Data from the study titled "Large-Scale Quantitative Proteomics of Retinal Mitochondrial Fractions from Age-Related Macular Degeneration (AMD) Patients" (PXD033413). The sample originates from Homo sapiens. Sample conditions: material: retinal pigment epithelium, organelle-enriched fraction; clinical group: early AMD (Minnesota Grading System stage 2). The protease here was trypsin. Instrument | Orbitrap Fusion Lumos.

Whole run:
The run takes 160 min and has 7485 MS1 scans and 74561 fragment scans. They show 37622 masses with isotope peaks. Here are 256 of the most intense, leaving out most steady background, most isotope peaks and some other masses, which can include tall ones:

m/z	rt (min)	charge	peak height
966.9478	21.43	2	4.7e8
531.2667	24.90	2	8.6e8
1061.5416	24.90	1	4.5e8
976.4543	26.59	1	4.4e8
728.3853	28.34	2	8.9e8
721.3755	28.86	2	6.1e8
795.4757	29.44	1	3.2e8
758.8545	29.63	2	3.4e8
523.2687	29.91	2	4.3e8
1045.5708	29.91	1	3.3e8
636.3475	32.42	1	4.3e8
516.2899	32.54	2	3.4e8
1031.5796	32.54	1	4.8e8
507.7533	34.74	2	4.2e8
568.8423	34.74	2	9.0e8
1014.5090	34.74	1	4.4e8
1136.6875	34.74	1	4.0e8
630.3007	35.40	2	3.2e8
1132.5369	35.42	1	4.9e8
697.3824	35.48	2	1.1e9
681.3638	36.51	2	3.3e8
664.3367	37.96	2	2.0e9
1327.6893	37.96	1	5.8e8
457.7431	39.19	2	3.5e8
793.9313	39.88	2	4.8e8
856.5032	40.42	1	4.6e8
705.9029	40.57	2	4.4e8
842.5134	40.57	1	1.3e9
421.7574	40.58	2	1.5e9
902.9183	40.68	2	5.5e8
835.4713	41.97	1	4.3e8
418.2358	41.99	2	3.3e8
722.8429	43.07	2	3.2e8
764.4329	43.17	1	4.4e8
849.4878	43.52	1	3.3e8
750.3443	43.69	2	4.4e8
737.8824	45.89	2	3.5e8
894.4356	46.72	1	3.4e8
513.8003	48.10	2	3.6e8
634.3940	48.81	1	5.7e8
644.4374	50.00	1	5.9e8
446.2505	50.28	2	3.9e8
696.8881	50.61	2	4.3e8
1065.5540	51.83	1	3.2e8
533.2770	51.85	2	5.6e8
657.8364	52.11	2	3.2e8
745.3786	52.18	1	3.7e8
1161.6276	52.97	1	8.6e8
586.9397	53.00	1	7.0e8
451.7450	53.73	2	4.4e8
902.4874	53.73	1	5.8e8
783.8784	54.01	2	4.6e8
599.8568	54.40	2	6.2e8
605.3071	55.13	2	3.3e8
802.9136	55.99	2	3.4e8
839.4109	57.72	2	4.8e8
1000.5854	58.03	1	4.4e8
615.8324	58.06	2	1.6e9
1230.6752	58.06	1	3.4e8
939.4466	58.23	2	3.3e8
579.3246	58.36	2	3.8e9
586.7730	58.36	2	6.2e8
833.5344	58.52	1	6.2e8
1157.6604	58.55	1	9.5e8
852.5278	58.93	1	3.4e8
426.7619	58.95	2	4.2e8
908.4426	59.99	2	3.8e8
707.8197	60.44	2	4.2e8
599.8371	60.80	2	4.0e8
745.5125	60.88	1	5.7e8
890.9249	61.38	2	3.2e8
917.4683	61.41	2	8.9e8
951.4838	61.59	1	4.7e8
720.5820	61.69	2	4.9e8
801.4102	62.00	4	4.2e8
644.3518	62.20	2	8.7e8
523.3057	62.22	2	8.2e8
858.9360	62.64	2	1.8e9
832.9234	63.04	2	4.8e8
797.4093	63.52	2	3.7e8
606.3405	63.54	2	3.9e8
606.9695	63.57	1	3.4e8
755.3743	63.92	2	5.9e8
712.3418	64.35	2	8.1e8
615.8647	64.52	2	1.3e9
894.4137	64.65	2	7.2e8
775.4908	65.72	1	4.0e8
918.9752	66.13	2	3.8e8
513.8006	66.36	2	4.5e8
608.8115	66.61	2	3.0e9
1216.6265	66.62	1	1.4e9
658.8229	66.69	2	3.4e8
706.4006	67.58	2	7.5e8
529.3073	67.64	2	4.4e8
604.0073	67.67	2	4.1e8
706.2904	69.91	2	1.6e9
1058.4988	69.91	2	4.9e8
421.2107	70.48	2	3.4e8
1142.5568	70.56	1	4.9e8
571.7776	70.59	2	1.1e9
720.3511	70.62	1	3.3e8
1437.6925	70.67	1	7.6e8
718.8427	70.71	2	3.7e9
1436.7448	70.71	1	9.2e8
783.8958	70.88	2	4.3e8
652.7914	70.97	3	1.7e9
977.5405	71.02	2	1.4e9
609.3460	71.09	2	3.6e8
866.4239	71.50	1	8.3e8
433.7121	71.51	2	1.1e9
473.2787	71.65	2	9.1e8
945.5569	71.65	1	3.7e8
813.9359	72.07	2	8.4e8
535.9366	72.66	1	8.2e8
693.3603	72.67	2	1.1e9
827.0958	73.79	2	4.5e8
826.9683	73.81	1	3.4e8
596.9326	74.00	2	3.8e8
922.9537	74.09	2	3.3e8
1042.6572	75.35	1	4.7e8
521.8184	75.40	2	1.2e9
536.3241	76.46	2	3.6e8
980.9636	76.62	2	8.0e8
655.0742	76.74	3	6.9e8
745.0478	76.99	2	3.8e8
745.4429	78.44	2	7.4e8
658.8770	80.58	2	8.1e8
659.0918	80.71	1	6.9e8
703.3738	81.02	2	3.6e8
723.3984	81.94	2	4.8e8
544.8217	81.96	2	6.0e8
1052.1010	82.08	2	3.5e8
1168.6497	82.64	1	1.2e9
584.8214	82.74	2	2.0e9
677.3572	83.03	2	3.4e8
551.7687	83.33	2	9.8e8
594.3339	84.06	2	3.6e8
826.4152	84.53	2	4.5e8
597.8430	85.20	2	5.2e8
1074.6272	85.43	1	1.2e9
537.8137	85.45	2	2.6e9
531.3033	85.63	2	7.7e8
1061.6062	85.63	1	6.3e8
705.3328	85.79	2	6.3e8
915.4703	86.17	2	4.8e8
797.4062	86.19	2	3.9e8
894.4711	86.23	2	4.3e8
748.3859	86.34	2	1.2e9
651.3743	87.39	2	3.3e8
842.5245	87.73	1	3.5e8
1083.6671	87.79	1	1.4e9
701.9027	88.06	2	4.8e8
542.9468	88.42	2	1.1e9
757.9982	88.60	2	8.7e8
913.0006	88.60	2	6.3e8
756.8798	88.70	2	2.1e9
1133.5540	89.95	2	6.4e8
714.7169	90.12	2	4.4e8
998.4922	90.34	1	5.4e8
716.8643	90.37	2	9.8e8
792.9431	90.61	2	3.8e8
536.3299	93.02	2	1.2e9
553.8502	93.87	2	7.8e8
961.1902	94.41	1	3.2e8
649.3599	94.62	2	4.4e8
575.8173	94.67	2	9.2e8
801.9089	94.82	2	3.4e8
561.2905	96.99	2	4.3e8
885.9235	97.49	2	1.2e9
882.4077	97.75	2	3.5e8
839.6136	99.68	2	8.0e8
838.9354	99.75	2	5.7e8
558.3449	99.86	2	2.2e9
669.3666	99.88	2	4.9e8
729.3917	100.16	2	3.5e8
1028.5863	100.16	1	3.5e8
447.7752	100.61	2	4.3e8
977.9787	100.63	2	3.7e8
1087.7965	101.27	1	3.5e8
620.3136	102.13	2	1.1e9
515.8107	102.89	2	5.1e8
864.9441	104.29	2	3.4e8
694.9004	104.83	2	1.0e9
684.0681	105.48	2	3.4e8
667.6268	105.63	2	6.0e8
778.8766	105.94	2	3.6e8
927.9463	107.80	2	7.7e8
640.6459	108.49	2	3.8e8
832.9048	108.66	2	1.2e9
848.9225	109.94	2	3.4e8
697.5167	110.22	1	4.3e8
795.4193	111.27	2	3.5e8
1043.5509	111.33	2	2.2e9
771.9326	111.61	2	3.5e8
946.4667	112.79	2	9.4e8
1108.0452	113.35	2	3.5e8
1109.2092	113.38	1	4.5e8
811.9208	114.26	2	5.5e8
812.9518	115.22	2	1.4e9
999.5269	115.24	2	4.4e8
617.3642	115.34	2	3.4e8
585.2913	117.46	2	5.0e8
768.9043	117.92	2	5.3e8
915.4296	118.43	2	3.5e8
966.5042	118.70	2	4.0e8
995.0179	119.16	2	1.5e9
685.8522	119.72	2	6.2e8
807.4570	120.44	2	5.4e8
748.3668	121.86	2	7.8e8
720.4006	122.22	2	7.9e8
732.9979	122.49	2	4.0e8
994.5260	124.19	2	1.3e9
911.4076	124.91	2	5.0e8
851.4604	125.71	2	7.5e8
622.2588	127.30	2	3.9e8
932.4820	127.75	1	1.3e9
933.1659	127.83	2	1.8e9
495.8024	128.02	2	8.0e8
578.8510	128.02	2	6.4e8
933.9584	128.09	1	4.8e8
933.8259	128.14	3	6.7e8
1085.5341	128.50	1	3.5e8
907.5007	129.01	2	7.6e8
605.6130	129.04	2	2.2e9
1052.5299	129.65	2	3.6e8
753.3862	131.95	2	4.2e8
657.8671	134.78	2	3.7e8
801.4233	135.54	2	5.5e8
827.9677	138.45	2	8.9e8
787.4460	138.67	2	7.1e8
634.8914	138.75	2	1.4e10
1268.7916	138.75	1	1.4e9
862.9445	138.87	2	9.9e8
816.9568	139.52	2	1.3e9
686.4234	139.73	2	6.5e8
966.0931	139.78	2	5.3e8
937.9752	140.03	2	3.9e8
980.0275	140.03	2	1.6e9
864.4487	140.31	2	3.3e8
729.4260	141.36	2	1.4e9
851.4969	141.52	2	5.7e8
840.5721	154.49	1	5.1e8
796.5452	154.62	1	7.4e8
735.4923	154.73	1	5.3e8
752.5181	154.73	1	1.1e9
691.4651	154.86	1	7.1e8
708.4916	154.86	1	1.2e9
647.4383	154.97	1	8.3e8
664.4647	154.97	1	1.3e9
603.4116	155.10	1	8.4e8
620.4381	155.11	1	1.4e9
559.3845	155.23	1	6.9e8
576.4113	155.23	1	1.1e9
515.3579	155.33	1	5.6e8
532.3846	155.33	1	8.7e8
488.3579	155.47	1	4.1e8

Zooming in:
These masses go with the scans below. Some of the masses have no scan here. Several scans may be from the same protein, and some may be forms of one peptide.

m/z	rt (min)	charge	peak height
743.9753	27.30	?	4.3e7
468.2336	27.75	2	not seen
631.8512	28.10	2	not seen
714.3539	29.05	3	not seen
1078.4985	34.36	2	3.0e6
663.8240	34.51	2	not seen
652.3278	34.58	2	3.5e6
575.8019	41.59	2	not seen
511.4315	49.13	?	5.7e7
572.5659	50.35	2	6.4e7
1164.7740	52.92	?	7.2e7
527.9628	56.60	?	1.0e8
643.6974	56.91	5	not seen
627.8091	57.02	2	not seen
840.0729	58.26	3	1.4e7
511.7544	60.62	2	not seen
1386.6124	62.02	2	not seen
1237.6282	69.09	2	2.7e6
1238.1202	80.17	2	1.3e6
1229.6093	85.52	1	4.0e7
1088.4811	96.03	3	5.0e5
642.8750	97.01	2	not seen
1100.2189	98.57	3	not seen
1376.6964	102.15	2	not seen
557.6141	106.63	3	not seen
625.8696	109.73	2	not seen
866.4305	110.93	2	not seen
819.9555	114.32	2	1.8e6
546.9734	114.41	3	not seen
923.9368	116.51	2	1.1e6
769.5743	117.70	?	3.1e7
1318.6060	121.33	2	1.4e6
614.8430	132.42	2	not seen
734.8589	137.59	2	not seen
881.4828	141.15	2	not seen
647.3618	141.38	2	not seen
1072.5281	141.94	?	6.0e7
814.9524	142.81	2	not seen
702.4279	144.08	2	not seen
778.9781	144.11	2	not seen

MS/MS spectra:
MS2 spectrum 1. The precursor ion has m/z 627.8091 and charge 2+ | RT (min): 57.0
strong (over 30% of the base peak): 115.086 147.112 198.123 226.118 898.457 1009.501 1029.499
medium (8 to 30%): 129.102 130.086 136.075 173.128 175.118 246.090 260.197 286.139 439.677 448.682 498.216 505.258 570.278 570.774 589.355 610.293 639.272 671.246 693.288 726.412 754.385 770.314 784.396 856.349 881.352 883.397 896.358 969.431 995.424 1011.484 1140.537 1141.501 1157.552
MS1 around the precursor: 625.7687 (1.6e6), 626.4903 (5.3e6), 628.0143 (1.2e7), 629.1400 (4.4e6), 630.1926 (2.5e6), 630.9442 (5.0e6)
Putative peptide: PQMGDHTEVLK - very strong
Ions assigned: 129.102 [y1-H2O], 130.086 [y1-NH3], 147.112 [y1], 198.123 [a2], 226.118 [b2], 260.197 [y2], 439.677 [b8-H2O^2], 448.682 [b8^2], 498.216 [b9^2], 570.278 [y10-H2O^2], 570.774 [y10-NH3^2], 589.355 [y5], 726.412 [y6], 896.358 [b8], 898.457 [y8], 995.424 [b9], 1011.484 [y9-H2O], 1029.499 [y9], 1140.537 [y10-NH3], 1157.552 [y10]

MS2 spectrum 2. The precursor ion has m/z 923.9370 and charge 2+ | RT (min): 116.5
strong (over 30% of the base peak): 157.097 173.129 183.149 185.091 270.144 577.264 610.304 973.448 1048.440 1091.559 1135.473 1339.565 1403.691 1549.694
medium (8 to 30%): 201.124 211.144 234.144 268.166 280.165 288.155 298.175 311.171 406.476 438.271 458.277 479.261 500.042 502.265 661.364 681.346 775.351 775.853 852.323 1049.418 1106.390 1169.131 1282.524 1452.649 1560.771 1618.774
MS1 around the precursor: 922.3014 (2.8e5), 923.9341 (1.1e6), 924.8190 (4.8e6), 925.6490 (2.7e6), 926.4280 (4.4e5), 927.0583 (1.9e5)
Putative peptide: SPLPLGFSPVC[Carbamidomethyl]DPMDSK - very strong
Ions assigned: 157.097 [a2], 183.149 [internal PL-CO], 185.091 [b2], 211.144 [internal PL], 234.144 [y2], 268.166 [internal PLG], 280.165 [b3-H2O], 298.175 [b3], 502.265 [internal PLGFS], 577.264 [y5], 775.351 [y14^2], 775.853 [y14^2 isotope], 852.323 [y7], 1048.440 [y9], 1135.473 [y10], 1339.565 [y12], 1452.649 [y13], 1549.694 [y14]

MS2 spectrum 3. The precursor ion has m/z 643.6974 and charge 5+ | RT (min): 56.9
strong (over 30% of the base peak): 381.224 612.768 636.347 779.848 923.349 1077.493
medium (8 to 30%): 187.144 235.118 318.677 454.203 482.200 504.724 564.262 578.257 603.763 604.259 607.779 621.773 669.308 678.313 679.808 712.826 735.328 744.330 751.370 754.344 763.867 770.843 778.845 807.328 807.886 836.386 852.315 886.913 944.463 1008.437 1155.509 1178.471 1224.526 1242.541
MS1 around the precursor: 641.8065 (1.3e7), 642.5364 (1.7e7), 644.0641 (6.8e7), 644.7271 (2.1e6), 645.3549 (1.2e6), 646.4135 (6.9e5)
Putative peptide: TPSELHNDNFSLSTIAEGSHPNDDPSAPHK - strong
Ions assigned: 235.118 [internal HP], 318.677 [y6^2], 381.224 [y3], 504.724 [b9^2], 578.257 [b10^2], 607.779 [y11^2], 612.768 [b11-H2O^2], 621.773 [b11^2], 636.347 [y6], 669.308 [b12-H2O^2], 678.313 [b12^2], 679.808 [y13^2], 712.826 [b13-H2O^2], 735.328 [y14-H2O^2], 744.330 [y14^2], 751.370 [y7], 770.843 [y15-H2O^2], 779.848 [y15^2], 836.386 [y16^2], 886.913 [y17^2], 1008.437 [b9], 1077.493 [y10], 1155.509 [b10], 1224.526 [b11-H2O], 1242.541 [b11]

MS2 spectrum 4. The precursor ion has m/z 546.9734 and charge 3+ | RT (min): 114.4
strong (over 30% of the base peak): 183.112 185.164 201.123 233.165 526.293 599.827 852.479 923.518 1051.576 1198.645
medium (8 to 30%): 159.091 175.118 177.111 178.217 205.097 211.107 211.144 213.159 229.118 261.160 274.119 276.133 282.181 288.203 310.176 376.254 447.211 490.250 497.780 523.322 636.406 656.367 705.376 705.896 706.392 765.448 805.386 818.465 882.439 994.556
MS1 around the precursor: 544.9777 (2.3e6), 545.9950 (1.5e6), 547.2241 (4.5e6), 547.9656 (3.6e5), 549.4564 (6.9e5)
Putative peptide: EVVIFGAASELFTKK - very strong
Ions assigned: 185.164 [internal VI-CO], 201.123 [a2], 205.097 [internal FG], 211.107 [b2-H2O], 213.159 [internal VI], 229.118 [b2], 233.165 [internal IF-CO], 261.160 [internal IF], 276.133 [internal FGA], 310.176 [b3-H2O], 376.254 [y3], 497.780 [y9^2], 523.322 [y4], 526.293 [y10^2], 599.827 [y11^2], 636.406 [y5], 656.367 [y12^2], 705.896 [y13^2], 706.392 [y13^2 isotope], 765.448 [y6], 852.479 [y7], 923.518 [y8], 994.556 [y9], 1051.576 [y10], 1198.645 [y11]

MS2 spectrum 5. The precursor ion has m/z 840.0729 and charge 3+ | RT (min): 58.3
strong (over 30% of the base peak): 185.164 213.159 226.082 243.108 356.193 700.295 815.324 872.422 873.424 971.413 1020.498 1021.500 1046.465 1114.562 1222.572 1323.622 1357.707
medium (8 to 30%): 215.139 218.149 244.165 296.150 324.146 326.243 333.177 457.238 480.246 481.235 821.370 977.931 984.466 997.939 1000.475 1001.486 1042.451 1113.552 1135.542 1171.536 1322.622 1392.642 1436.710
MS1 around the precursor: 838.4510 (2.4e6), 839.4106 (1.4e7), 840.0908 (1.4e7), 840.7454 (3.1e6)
Putative peptide: LVLTPPAGAGPSGETGAAGVDGGC[Carbamidomethyl]GGRH - strong
Ions assigned: 185.164 [a2], 213.159 [b2], 326.243 [b3], 700.295 [y7], 815.324 [y8], 821.370 [y18^2], 971.413 [y10], 997.939 [y23^2], 1042.451 [y11], 1046.465 [y24^2]

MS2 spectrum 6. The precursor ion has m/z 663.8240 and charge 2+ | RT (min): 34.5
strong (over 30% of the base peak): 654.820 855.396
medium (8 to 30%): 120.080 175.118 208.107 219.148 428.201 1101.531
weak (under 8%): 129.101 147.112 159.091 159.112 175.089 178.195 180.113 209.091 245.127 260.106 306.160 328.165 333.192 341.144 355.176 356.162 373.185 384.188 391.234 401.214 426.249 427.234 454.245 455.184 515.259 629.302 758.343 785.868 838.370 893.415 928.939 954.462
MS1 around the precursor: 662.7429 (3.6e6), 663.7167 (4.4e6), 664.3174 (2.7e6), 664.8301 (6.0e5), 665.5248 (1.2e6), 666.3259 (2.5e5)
Putative peptide: QPFVPENNPER - very strong
Ions assigned: 120.080 [Imm-F], 175.118 [y1], 208.107 [b2-H2O], 209.091 [b2-NH3], 245.127 [internal PF], 341.144 [internal PEN], 355.176 [b3-H2O], 356.162 [b3-NH3], 373.185 [b3], 384.188 [y3-NH3], 401.214 [y3], 428.201 [y7^2], 454.245 [b4-H2O], 515.259 [y4], 629.302 [y5], 654.820 [parent-H2O^2], 758.343 [y6], 838.370 [y7-NH3], 855.396 [y7], 954.462 [y8], 1101.531 [y9]

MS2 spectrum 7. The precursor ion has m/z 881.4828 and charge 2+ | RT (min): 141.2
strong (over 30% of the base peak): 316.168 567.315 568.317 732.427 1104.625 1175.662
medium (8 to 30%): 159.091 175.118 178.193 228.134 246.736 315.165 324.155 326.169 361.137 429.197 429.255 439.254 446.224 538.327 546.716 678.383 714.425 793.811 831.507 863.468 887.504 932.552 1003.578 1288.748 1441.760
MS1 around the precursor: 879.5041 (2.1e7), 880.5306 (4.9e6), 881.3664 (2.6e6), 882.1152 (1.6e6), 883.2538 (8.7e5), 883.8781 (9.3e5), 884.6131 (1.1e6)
Putative peptide: SSEGLLATATVPLDLFK - very strong
Ions assigned: 326.169 [internal PLD], 361.137 [b4], 439.254 [internal PLDL], 714.425 [y6-H2O], 732.427 [y6], 932.552 [y8], 1003.578 [y9], 1104.625 [y10], 1175.662 [y11], 1288.748 [y12]

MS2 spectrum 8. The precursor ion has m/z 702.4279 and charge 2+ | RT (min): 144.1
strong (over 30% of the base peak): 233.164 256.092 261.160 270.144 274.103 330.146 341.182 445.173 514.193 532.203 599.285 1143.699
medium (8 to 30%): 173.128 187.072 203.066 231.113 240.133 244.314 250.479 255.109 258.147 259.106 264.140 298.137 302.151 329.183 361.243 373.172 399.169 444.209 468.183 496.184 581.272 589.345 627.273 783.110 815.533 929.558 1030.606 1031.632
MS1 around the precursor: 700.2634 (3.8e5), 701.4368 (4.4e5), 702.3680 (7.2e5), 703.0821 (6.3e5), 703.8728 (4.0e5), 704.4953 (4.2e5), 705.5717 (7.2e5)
Putative peptide: FLLTNLLLDTLK - moderate
Ions assigned: 233.164 [a2], 261.160 [b2], 361.243 [y3], 589.345 [b5], 815.533 [y7], 929.558 [y8], 1030.606 [y9], 1143.699 [y10]

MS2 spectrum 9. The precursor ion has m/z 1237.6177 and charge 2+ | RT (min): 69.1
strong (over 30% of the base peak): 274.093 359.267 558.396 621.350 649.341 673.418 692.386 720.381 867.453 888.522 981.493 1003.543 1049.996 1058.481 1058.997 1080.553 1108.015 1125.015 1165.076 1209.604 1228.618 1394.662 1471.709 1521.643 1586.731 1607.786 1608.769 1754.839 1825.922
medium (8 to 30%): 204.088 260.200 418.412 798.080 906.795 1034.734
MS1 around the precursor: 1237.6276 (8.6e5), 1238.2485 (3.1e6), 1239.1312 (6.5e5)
Putative peptide: ILNNGHAFNVEFDDSQDKAVLK - very strong
Ions assigned: 260.200 [y2], 359.267 [y3], 558.396 [y5], 621.350 [a6], 649.341 [b6], 673.418 [y6], 692.386 [a7], 720.381 [b7], 867.453 [b8], 888.522 [y8], 981.493 [b9], 1003.543 [y9], 1049.996 [b19-NH3^2], 1058.481 [b19^2], 1058.997 [y19-NH3^2], 1080.553 [b10], 1108.015 [b20^2], 1209.604 [b11], 1228.618 [parent-H2O^2], 1394.662 [y12], 1471.709 [b13], 1586.731 [b14], 1607.786 [y14], 1754.839 [y15], 1825.922 [y16]

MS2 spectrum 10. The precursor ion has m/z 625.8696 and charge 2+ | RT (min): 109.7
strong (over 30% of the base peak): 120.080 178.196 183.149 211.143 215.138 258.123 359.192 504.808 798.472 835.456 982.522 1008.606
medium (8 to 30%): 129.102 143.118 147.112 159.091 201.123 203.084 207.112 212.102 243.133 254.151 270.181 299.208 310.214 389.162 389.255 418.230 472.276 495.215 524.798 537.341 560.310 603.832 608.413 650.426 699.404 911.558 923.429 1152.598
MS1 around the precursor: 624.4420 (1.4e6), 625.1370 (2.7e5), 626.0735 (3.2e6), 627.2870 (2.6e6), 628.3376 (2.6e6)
Putative peptide: LEPIVNLLPDK - very strong
Ions assigned: 129.102 [y1-H2O], 147.112 [y1], 215.138 [a2], 243.133 [b2], 310.214 [internal PIV], 359.192 [y3], 472.276 [y4], 504.808 [y9^2], 537.341 [internal PIVNL], 650.426 [internal PIVNLL], 699.404 [y6], 798.472 [y7], 911.558 [y8], 1008.606 [y9]

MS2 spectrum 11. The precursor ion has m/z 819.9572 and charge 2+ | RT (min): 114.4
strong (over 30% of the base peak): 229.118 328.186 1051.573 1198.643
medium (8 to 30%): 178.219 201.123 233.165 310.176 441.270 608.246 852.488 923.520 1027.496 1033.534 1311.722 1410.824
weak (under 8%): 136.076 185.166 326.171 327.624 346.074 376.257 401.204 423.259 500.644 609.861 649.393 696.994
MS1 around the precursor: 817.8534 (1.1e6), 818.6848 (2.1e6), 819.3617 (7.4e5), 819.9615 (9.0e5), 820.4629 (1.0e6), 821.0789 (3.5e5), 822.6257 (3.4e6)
The same neutral mass as scan 4, in a different charge state and at about the same time. Shared peaks include that scan's b2, y3, y7, y8, y10 and y11.
Putative peptide: EVVIFGAASELFTKK - very strong
Ions assigned: 201.123 [a2], 229.118 [b2], 310.176 [b3-H2O], 328.186 [b3], 376.257 [y3], 401.204 [internal ASEL], 423.259 [b4-H2O], 441.270 [b4], 852.488 [y7], 923.520 [y8], 1051.573 [y10], 1198.643 [y11], 1311.722 [y12], 1410.824 [y13]

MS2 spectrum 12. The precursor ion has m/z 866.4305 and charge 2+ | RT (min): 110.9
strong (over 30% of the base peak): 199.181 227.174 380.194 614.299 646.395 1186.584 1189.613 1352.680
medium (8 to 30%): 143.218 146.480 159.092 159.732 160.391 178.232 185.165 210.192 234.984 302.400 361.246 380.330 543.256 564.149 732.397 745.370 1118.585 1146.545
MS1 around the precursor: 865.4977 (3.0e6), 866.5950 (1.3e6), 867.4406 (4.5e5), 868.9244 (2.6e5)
Putative peptide: LEHYALEDDPLAAFK - strong
Ions assigned: 380.194 [b3], 543.256 [b4], 614.299 [b5], 646.395 [y6], 745.370 [y13^2], 1118.585 [y10], 1189.613 [y11], 1352.680 [y12]

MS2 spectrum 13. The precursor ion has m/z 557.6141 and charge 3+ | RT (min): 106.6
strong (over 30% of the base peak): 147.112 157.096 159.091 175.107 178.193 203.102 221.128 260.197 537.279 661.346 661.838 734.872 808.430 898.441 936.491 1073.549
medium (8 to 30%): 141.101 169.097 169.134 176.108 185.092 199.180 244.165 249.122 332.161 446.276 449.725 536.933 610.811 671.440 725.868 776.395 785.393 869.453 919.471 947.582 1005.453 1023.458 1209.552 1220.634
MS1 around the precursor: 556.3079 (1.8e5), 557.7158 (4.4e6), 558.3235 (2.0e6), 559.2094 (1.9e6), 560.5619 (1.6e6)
Putative peptide: TTFTFHQFSQWLK - very strong
Ions assigned: 147.112 [y1], 159.091 [Imm-W], 175.107 [a2], 176.108 [a2 isotope], 185.092 [b2-H2O], 203.102 [b2], 221.128 [internal TF-CO], 249.122 [internal TF], 260.197 [y2], 332.161 [b3-H2O], 446.276 [y3], 537.279 [y8^2], 610.811 [y9^2], 725.868 [y11-H2O^2], 734.872 [y11^2], 776.395 [y12-H2O^2], 785.393 [y12^2], 808.430 [y6], 919.471 [y7-NH3], 936.491 [y7], 1073.549 [y8]

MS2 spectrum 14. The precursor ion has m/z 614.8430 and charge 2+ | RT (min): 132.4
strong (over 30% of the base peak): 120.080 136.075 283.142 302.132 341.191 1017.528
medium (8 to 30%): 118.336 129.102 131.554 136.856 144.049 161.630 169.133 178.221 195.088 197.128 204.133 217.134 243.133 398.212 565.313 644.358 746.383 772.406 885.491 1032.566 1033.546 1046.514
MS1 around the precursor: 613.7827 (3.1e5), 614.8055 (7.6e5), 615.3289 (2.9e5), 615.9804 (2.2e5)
Putative peptide: VPFLQVFGHGK - very strong
Ions assigned: 120.080 [Imm-F], 129.102 [y1-H2O], 169.133 [a2], 195.088 [internal GH], 197.128 [b2], 204.133 [y2], 341.191 [y3], 398.212 [y4], 565.313 [y10^2], 644.358 [y6], 772.406 [y7], 885.491 [y8], 1032.566 [y9]

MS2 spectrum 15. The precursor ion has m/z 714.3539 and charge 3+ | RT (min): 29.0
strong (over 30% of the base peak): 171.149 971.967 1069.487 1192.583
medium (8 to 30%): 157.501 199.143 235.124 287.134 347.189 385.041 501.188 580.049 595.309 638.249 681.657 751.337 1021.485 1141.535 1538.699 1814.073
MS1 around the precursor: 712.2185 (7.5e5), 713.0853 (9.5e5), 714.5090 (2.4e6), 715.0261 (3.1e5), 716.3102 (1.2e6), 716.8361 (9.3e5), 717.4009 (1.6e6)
Putative peptide: VVDQEQHLPEKQDTFAEK - strong
Ions assigned: 171.149 [a2], 199.143 [b2], 347.189 [y3], 595.309 [y5], 971.967 [y16^2], 1021.485 [y17^2], 1192.583 [y10]

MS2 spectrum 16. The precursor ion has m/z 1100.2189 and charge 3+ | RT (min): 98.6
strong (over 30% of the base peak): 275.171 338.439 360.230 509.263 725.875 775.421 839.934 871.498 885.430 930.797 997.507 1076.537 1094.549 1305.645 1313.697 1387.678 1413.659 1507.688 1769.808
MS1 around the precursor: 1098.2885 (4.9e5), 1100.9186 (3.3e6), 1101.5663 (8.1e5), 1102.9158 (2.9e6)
Putative peptide: YRPLILDQWQHVELSDGTAHTITDAYAGK - strong
Ions assigned: 275.171 [y3], 509.263 [y5], 725.875 [b11^2], 775.421 [b12^2], 839.934 [b13^2], 871.498 [b7], 997.507 [b16^2], 1076.537 [y10], 1094.549 [parent-NH3^3], 1305.645 [y13], 1313.697 [b10], 1507.688 [y15]

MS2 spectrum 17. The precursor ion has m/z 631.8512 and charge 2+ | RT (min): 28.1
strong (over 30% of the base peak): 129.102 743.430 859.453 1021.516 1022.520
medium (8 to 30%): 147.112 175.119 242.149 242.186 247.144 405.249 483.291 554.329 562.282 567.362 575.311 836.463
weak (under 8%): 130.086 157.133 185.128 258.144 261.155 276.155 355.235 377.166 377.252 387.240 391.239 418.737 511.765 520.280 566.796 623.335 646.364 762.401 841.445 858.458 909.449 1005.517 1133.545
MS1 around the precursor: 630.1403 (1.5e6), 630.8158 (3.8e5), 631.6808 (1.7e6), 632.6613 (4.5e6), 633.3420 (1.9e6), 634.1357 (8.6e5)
Putative peptide: IKYDPLKEEK - very strong
Ions assigned: 129.102 [y1-H2O], 130.086 [y1-NH3], 147.112 [y1], 242.186 [b2], 258.144 [y2-H2O], 276.155 [y2], 377.252 [a3], 387.240 [b3-H2O], 405.249 [b3], 520.280 [b4], 566.796 [y9-NH3^2], 575.311 [y9^2], 623.335 [parent-NH3^2], 743.430 [y6], 858.458 [y7], 1021.516 [y8]
Probable co-eluting peptide: KLYPTVGKPSSS (2+, m/z 632.35): 377.166 [y4], 562.282 [y6], 762.401 [y8], 859.453 [y9], 1022.520 [y10]

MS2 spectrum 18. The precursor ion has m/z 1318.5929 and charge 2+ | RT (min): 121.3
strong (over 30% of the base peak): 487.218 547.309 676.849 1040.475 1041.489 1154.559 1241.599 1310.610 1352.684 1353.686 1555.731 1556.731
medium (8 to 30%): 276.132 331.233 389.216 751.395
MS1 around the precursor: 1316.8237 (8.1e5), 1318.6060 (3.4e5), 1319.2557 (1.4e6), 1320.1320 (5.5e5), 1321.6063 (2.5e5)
Putative peptide: QFLDC[Carbamidomethyl]STTQSDLSLC[Carbamidomethyl]EGFSEALK - strong
Ions assigned: 276.132 [b2], 331.233 [y3], 389.216 [b3], 487.218 [b4-NH3], 547.309 [y5], 751.395 [y7], 1040.475 [y9], 1353.686 [y12], 1555.731 [y14], 1556.731 [y14 isotope]

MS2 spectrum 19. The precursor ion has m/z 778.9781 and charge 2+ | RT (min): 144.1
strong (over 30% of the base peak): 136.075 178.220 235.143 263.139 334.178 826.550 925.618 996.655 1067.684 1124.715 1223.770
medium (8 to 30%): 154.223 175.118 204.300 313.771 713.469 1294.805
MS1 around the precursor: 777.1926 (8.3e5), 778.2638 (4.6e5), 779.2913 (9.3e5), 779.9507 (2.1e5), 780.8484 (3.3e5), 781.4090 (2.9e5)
Putative peptide: VYAVGAAVILAQLLR - very strong
Ions assigned: 136.075 [Imm-Y], 175.118 [y1], 235.143 [a2], 263.139 [b2], 334.178 [b3], 713.469 [y6], 826.550 [y7], 925.618 [y8], 996.655 [y9], 1067.684 [y10], 1124.715 [y11], 1223.770 [y12], 1294.805 [y13]

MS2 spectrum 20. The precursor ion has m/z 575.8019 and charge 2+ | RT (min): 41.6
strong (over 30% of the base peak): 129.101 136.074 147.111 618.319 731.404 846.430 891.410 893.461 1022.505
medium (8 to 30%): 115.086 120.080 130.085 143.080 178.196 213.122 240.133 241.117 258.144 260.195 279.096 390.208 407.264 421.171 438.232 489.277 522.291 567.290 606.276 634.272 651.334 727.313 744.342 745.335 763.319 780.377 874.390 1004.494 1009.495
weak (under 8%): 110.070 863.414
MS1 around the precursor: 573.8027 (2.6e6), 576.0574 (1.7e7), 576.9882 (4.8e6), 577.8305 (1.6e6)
Putative peptide: KELEEDFIK - very strong
Ions assigned: 120.080 [Imm-F], 129.101 [y1-H2O], 130.085 [y1-NH3], 147.111 [y1], 240.133 [b2-H2O], 241.117 [b2-NH3], 258.144 [b2], 260.195 [y2], 407.264 [y3], 438.232 [y7-H2O^2], 522.291 [y4], 567.290 [parent-NH3^2], 651.334 [y5], 727.313 [b6-NH3], 744.342 [b6], 780.377 [y6], 863.414 [a7], 874.390 [b7-NH3], 891.410 [b7], 893.461 [y7], 1004.494 [b8], 1022.505 [y8]
Probable co-eluting peptide: AAYDIEVNTR (2+, m/z 576.29): 143.080 [b2], 390.208 [y3], 421.171 [b4], 489.277 [y4], 618.319 [y5], 731.404 [y6], 846.430 [y7], 1009.495 [y8]

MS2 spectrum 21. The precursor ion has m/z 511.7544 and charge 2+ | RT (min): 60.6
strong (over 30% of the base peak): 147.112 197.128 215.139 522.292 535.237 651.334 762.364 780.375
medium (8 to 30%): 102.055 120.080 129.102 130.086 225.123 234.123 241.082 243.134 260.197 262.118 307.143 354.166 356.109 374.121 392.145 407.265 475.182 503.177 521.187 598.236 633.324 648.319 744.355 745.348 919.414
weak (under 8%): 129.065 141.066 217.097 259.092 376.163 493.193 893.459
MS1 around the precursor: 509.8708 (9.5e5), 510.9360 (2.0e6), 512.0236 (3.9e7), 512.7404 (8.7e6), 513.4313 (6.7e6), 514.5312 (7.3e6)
Against scan 20, this peptide measures about 128.10 Da lighter. Shared peaks include that scan's y1, y2, y3, y4, y5, y6 and y7.
Putative peptide: ELEEDFIK - very strong
Ions assigned: 102.055 [a1], 120.080 [Imm-F], 129.102 [y1-H2O], 130.086 [y1-NH3], 147.112 [y1], 215.139 [a2], 225.123 [b2-H2O], 241.082 [internal EE-H2O], 243.134 [b2], 259.092 [internal EE], 260.197 [y2], 354.166 [b3-H2O], 356.109 [internal EED-H2O], 374.121 [internal EED], 392.145 [internal EDF], 407.265 [y3], 521.187 [internal EEDF], 522.292 [y4], 598.236 [b5-H2O], 633.324 [y5-H2O], 651.334 [y5], 762.364 [y6-H2O], 780.375 [y6], 893.459 [y7]

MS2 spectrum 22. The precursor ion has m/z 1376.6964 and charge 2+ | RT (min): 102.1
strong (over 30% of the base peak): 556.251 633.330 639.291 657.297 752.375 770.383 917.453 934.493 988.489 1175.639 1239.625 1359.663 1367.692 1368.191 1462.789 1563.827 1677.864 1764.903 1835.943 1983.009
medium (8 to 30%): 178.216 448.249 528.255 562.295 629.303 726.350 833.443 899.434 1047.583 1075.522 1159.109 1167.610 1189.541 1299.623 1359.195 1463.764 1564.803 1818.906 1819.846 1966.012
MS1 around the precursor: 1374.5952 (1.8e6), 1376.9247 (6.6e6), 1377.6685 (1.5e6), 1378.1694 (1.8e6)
Putative peptide: FAAEHTIFASNTSSLQITSIANATTR - very strong
Ions assigned: 448.249 [y4], 528.255 [a5], 556.251 [b5], 562.295 [y5], 629.303 [a6], 633.330 [y6], 639.291 [b6-H2O], 657.297 [b6], 752.375 [b7-H2O], 770.383 [b7], 833.443 [y8], 899.434 [b8-H2O], 917.453 [b8], 934.493 [y9], 988.489 [b9], 1047.583 [y10], 1075.522 [b10], 1159.109 [y22-NH3^2], 1167.610 [y22^2], 1175.639 [y11], 1367.692 [parent-H2O^2], 1368.191 [parent-NH3^2], 1462.789 [y14], 1563.827 [y15], 1677.864 [y16], 1764.903 [y17], 1818.906 [b17], 1835.943 [y18], 1966.012 [y19-NH3], 1983.009 [y19]

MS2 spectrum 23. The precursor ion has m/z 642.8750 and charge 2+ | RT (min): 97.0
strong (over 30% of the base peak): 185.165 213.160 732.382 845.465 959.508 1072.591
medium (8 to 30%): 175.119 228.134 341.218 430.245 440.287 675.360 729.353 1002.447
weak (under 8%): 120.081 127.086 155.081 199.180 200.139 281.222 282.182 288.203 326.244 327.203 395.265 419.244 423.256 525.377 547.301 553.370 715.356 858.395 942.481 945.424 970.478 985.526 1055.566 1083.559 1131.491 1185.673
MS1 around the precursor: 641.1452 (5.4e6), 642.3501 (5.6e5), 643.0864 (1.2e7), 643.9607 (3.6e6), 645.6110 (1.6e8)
Putative peptide: VLLNIGQQMLR - very strong
Ions assigned: 175.119 [y1], 185.165 [a2], 200.139 [internal LN-CO], 213.160 [b2], 228.134 [internal LN], 288.203 [y2], 326.244 [b3], 341.218 [internal LLN], 419.244 [y3], 423.256 [b4-NH3], 440.287 [b4], 525.377 [a5], 547.301 [y4], 553.370 [b5], 675.360 [y5], 715.356 [y6-NH3], 732.382 [y6], 845.465 [y7], 942.481 [y8-NH3], 959.508 [y8], 1055.566 [y9-NH3], 1072.591 [y9], 1185.673 [y10]

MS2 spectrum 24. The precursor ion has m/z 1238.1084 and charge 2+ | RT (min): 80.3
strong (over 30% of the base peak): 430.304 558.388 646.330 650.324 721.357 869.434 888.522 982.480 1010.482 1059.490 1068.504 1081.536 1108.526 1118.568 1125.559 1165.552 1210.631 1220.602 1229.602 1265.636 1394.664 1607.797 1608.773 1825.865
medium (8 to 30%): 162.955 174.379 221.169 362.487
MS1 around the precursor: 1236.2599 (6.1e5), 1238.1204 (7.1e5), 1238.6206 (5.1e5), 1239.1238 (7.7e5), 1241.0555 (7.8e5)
Compared with scan 9, the neutral mass is about 0.98 Da heavier. Shared peaks include scan 9's y5, y8, y12 and y14. Shifted by that mass, divided by the ion's charge: that scan's b6 to 650.324, b7 to 721.357, b9 to 982.480, b10 to 1081.536, b20^2 to 1108.526.
Putative peptide: ILNN[Deamidated]GHAFNVEFDDSQDKAVLK - strong; else ILN[Deamidated]NGHAFNVEFDDSQDKAVLK - very weak
Ions assigned, assuming the first: 430.304 [y4], 558.388 [y5], 650.324 [b6], 721.357 [b7], 869.434 [y15-NH3^2], 888.522 [y8], 982.480 [b9], 1010.482 [y18^2], 1059.490 [y19-NH3^2], 1081.536 [b10], 1108.526 [b20^2], 1118.568 [y10], 1229.602 [parent-NH3^2], 1265.636 [y11], 1394.664 [y12], 1607.797 [y14], 1825.865 [y16]

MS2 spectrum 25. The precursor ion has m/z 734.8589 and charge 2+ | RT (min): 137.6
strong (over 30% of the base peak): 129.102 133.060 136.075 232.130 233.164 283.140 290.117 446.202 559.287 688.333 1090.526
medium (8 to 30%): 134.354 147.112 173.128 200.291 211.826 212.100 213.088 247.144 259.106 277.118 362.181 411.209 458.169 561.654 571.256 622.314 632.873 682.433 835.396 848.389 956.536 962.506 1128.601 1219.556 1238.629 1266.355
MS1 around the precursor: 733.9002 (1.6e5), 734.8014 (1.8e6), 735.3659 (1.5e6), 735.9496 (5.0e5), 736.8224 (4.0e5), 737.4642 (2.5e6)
Putative peptide: TGMLPANYIEFVN - strong
Ions assigned: 133.060 [y1], 136.075 [Imm-Y], 232.130 [y2], 283.140 [internal PAN], 290.117 [b3], 446.202 [internal PANY], 559.287 [internal PANYI], 688.333 [internal PANYIE], 848.389 [b8], 1090.526 [b10]

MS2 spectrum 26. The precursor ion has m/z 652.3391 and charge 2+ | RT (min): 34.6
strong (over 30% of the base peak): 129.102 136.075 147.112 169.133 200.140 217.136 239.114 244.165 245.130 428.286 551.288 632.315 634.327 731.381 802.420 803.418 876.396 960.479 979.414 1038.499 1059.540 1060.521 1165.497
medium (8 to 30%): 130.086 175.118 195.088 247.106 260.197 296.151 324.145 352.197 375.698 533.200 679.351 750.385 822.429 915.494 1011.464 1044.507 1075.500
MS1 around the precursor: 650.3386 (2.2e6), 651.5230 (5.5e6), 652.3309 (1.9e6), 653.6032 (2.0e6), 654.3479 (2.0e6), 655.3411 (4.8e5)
Putative peptide: IMVC[Carbamidomethyl]EKDPALK - very strong
Ions assigned: 129.102 [y1-H2O], 130.086 [y1-NH3], 147.112 [y1], 217.136 [a2], 245.130 [b2], 260.197 [y2], 428.286 [y4], 533.200 [internal C[Carbamidomethyl]EKD], 876.396 [b7], 960.479 [y8], 1059.540 [y9]
Probable co-eluting peptide: THLQAQAASEIAVGHQYK (3+, m/z 651.34): 239.114 [b2], 352.197 [b3], 632.315 [y5], 679.351 [b6], 731.381 [y6], 750.385 [b7], 802.420 [y7]

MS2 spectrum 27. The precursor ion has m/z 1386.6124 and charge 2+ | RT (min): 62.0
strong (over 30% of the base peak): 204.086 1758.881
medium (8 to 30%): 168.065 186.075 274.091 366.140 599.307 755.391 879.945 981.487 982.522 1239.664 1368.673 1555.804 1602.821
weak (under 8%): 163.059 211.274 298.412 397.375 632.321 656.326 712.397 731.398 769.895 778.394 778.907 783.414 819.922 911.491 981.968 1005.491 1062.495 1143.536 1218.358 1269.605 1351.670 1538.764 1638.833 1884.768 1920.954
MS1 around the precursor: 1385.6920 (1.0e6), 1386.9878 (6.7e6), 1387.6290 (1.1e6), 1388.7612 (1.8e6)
Putative peptide: SAN[Glycan:HexNAc2Hex5]STLAQALHWTR - strong
Ions assigned: 168.065 [HexNAc-2H2O oxonium], 186.075 [HexNAc-H2O oxonium], 204.086 [HexNAc oxonium], 366.140 [HexHexNAc oxonium], 599.307 [y4], 632.321 [b12-NH3^2], 712.397 [y5], 778.394 [Y0^2], 783.414 [y6], 879.945 [Y1^2], 911.491 [y7], 981.487 [Y2^2], 982.522 [y8], 1062.495 [Y3^2], 1143.536 [Y4^2], 1555.804 [Y0], 1758.881 [Y1]

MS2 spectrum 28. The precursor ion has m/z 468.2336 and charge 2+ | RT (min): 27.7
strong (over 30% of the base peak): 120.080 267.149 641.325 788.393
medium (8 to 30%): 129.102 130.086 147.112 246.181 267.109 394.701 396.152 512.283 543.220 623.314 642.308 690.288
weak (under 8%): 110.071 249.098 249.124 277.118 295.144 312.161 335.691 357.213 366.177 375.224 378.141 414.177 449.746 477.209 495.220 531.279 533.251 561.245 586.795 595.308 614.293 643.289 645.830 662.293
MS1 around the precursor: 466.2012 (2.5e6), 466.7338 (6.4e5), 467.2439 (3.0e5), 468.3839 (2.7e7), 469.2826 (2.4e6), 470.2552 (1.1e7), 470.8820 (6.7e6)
Putative peptide: FFEHEVK - very strong
Ions assigned: 110.071 [Imm-H], 120.080 [Imm-F], 129.102 [y1-H2O], 130.086 [y1-NH3], 147.112 [y1], 246.181 [y2], 249.098 [internal EH-H2O], 249.124 [internal FE-CO], 267.109 [internal EH], 267.149 [a2], 277.118 [internal FE], 295.144 [b2], 312.161 [y5-H2O^2], 357.213 [y3-H2O], 366.177 [internal HEV], 375.224 [y3], 378.141 [internal EHE-H2O], 394.701 [y6^2], 396.152 [internal EHE], 414.177 [internal FEH], 495.220 [internal EHEV], 512.283 [y4], 533.251 [a4], 543.220 [internal FEHE], 561.245 [b4], 623.314 [y5-H2O], 641.325 [y5], 662.293 [a5], 690.288 [b5], 788.393 [y6]

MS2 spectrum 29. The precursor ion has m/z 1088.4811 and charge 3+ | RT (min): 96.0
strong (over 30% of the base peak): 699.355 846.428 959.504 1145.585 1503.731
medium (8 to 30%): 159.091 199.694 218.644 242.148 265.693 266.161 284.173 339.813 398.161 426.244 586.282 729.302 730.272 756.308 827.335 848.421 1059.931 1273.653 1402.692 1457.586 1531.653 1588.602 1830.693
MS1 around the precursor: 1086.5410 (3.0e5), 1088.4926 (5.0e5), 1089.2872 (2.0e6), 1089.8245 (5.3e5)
Putative peptide: LQSEC[Carbamidomethyl]HPDTC[Carbamidomethyl]TQMTATEQWIFLC[Carbamidomethyl]AAHK - very strong
Ions assigned: 159.091 [Imm-W], 242.148 [b2], 266.161 [y2-H2O], 284.173 [y2], 426.244 [y4], 586.282 [y5], 699.355 [y6], 729.302 [b12^2], 846.428 [y7], 959.504 [y8], 1059.931 [b18^2], 1145.585 [y9], 1273.653 [y10], 1402.692 [y11], 1457.586 [b12], 1503.731 [y12], 1588.602 [b13]

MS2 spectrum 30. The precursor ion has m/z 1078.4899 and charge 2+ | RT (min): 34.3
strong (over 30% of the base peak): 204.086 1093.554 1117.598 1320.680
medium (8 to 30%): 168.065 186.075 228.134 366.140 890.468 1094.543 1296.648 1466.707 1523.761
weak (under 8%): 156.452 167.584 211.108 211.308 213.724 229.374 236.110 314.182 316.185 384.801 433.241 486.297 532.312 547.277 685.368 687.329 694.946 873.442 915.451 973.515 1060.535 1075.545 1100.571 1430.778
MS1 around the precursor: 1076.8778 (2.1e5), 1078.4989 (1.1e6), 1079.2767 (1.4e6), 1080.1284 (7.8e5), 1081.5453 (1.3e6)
Putative peptide: VQPFNVTQGK with an N-glycan of about 1038 Da, composition not settled - strong
Ions assigned: 168.065 [HexNAc-2H2O oxonium], 186.075 [HexNAc-H2O oxonium], 204.086 [HexNAc oxonium], 211.108 [b2-NH3], 228.134 [b2], 314.182 [y3-H2O], 366.140 [HexHexNAc oxonium], 433.241 [y4], 532.312 [y5], 685.368 [b6], 873.442 [y8-NH3], 890.468 [y8], 1117.598 [Y0], 1320.680 [Y1], 1523.761 [Y2]

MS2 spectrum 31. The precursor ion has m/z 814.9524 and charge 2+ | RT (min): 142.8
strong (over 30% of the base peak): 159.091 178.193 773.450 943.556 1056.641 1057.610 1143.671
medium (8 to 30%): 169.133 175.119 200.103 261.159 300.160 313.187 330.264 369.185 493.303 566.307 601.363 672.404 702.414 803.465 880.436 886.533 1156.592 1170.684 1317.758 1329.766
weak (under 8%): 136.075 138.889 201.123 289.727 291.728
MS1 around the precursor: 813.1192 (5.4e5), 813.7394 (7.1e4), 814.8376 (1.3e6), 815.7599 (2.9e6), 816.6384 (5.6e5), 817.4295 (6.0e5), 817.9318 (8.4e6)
Putative peptide: ADIWSLGITAIELAR - very strong
Ions assigned: 159.091 [Imm-W], 175.119 [y1], 201.123 [internal SL], 601.363 [y5], 672.404 [y6], 773.450 [y7], 886.533 [y8], 943.556 [y9], 1056.641 [y10], 1143.671 [y11]

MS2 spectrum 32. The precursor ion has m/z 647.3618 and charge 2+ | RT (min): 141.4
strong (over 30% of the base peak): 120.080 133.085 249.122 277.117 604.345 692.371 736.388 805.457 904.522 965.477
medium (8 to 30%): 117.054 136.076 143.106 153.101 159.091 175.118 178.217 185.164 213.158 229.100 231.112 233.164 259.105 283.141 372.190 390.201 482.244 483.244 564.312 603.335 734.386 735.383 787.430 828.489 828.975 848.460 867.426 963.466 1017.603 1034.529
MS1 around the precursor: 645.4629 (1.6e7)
Putative peptide: EFLVLQEIFR - very strong
Ions assigned: 120.080 [Imm-F], 175.118 [y1], 185.164 [internal LV-CO], 213.158 [internal LV], 249.122 [a2], 259.105 [b2-H2O], 277.117 [b2], 372.190 [b3-H2O], 390.201 [b3], 564.312 [y4], 692.371 [y5], 805.457 [y6], 904.522 [y7], 1017.603 [y8]

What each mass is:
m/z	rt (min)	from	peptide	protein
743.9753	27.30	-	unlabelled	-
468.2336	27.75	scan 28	FFEHEVK	ATP6V0D1
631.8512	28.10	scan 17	IKYDPLKEEK	VPS13A
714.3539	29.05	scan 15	VVDQEQHLPEKQDTFAEK	VPS13A
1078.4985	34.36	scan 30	VQPFNVTQGK with an N-glycan of about 1038 Da, composition not settled	LAMP2
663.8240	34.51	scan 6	QPFVPENNPER	SURF1
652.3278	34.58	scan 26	IMVC[Carbamidomethyl]EKDPALK	CNTFR
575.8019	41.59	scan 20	KELEEDFIK	COTL1
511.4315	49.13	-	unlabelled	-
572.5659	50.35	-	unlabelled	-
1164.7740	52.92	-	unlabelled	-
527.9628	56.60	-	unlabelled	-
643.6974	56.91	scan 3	TPSELHNDNFSLSTIAEGSHPNDDPSAPHK	a variant or close relative of CSPG5
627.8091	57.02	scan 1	PQMGDHTEVLK	HMGCL
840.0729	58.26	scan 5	LVLTPPAGAGPSGETGAAGVDGGC[Carbamidomethyl]GGRH	LIPE
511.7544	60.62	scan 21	ELEEDFIK	COTL1
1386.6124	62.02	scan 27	SAN[Glycan:HexNAc2Hex5]STLAQALHWTR	LMF2
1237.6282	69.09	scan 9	ILNNGHAFNVEFDDSQDKAVLK	CA2
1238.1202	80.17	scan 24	ILNN[Deamidated]GHAFNVEFDDSQDKAVLK (site uncertain)	CA2
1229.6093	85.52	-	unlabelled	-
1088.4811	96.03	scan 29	LQSEC[Carbamidomethyl]HPDTC[Carbamidomethyl]TQMTATEQWIFLC[Carbamidomethyl]AAHK	MOB4
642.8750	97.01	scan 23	VLLNIGQQMLR	SLC7A1
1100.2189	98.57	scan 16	YRPLILDQWQHVELSDGTAHTITDAYAGK	CNTFR
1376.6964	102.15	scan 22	FAAEHTIFASNTSSLQITSIANATTR	HADH
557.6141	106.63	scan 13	TTFTFHQFSQWLK	LMF2
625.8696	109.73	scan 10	LEPIVNLLPDK	RMC1
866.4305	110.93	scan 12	LEHYALEDDPLAAFK	TIMM50
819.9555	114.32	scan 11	EVVIFGAASELFTKK	HMGCL
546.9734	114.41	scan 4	EVVIFGAASELFTKK	HMGCL
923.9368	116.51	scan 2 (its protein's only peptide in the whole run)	SPLPLGFSPVC[Carbamidomethyl]DPMDSK	MVB12A (rests on one peptide)
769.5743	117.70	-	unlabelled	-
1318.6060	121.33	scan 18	QFLDC[Carbamidomethyl]STTQSDLSLC[Carbamidomethyl]EGFSEALK	CHCHD10
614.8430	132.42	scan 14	VPFLQVFGHGK	SLC12A5 (or a close relative)
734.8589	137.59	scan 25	TGMLPANYIEFVN	NEBL (or a close relative)
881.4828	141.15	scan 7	SSEGLLATATVPLDLFK	C2CD2
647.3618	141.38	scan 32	EFLVLQEIFR	MICU3
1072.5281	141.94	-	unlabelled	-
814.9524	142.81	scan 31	ADIWSLGITAIELAR	STK24
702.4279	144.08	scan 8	FLLTNLLLDTLK (uncertain)	DHRSX, if the peptide is right
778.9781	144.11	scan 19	VYAVGAAVILAQLLR	DHRSX

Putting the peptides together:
- Scans 1, 4 and 11: 2 peptides of Hydroxymethylglutaryl-CoA lyase, mitochondrial (HMGCL, P35914). These scans cover residues 83-93 and 123-137 of its 325 residues.
- Scans 13 and 27: 2 peptides of Lipase maturation factor 2 (LMF2, Q9BU23). These scans cover residues 350-362 and 614-627 of its 707 residues.
- Scans 15 and 17: 2 peptides of Intermembrane lipid transfer protein VPS13A (VPS13A, Q96RL7). These scans cover residues 96-105 and 125-142 of its 3174 residues.
- Scans 16 and 26: 2 peptides of Ciliary neurotrophic factor receptor subunit alpha (CNTFR, P26992). These scans cover residues 151-161 and 246-274 of its 372 residues.
- Scans 20 and 21: 2 peptides of Coactosin-like protein (COTL1, Q14019). These scans cover residues 118-126 of its 142 residues.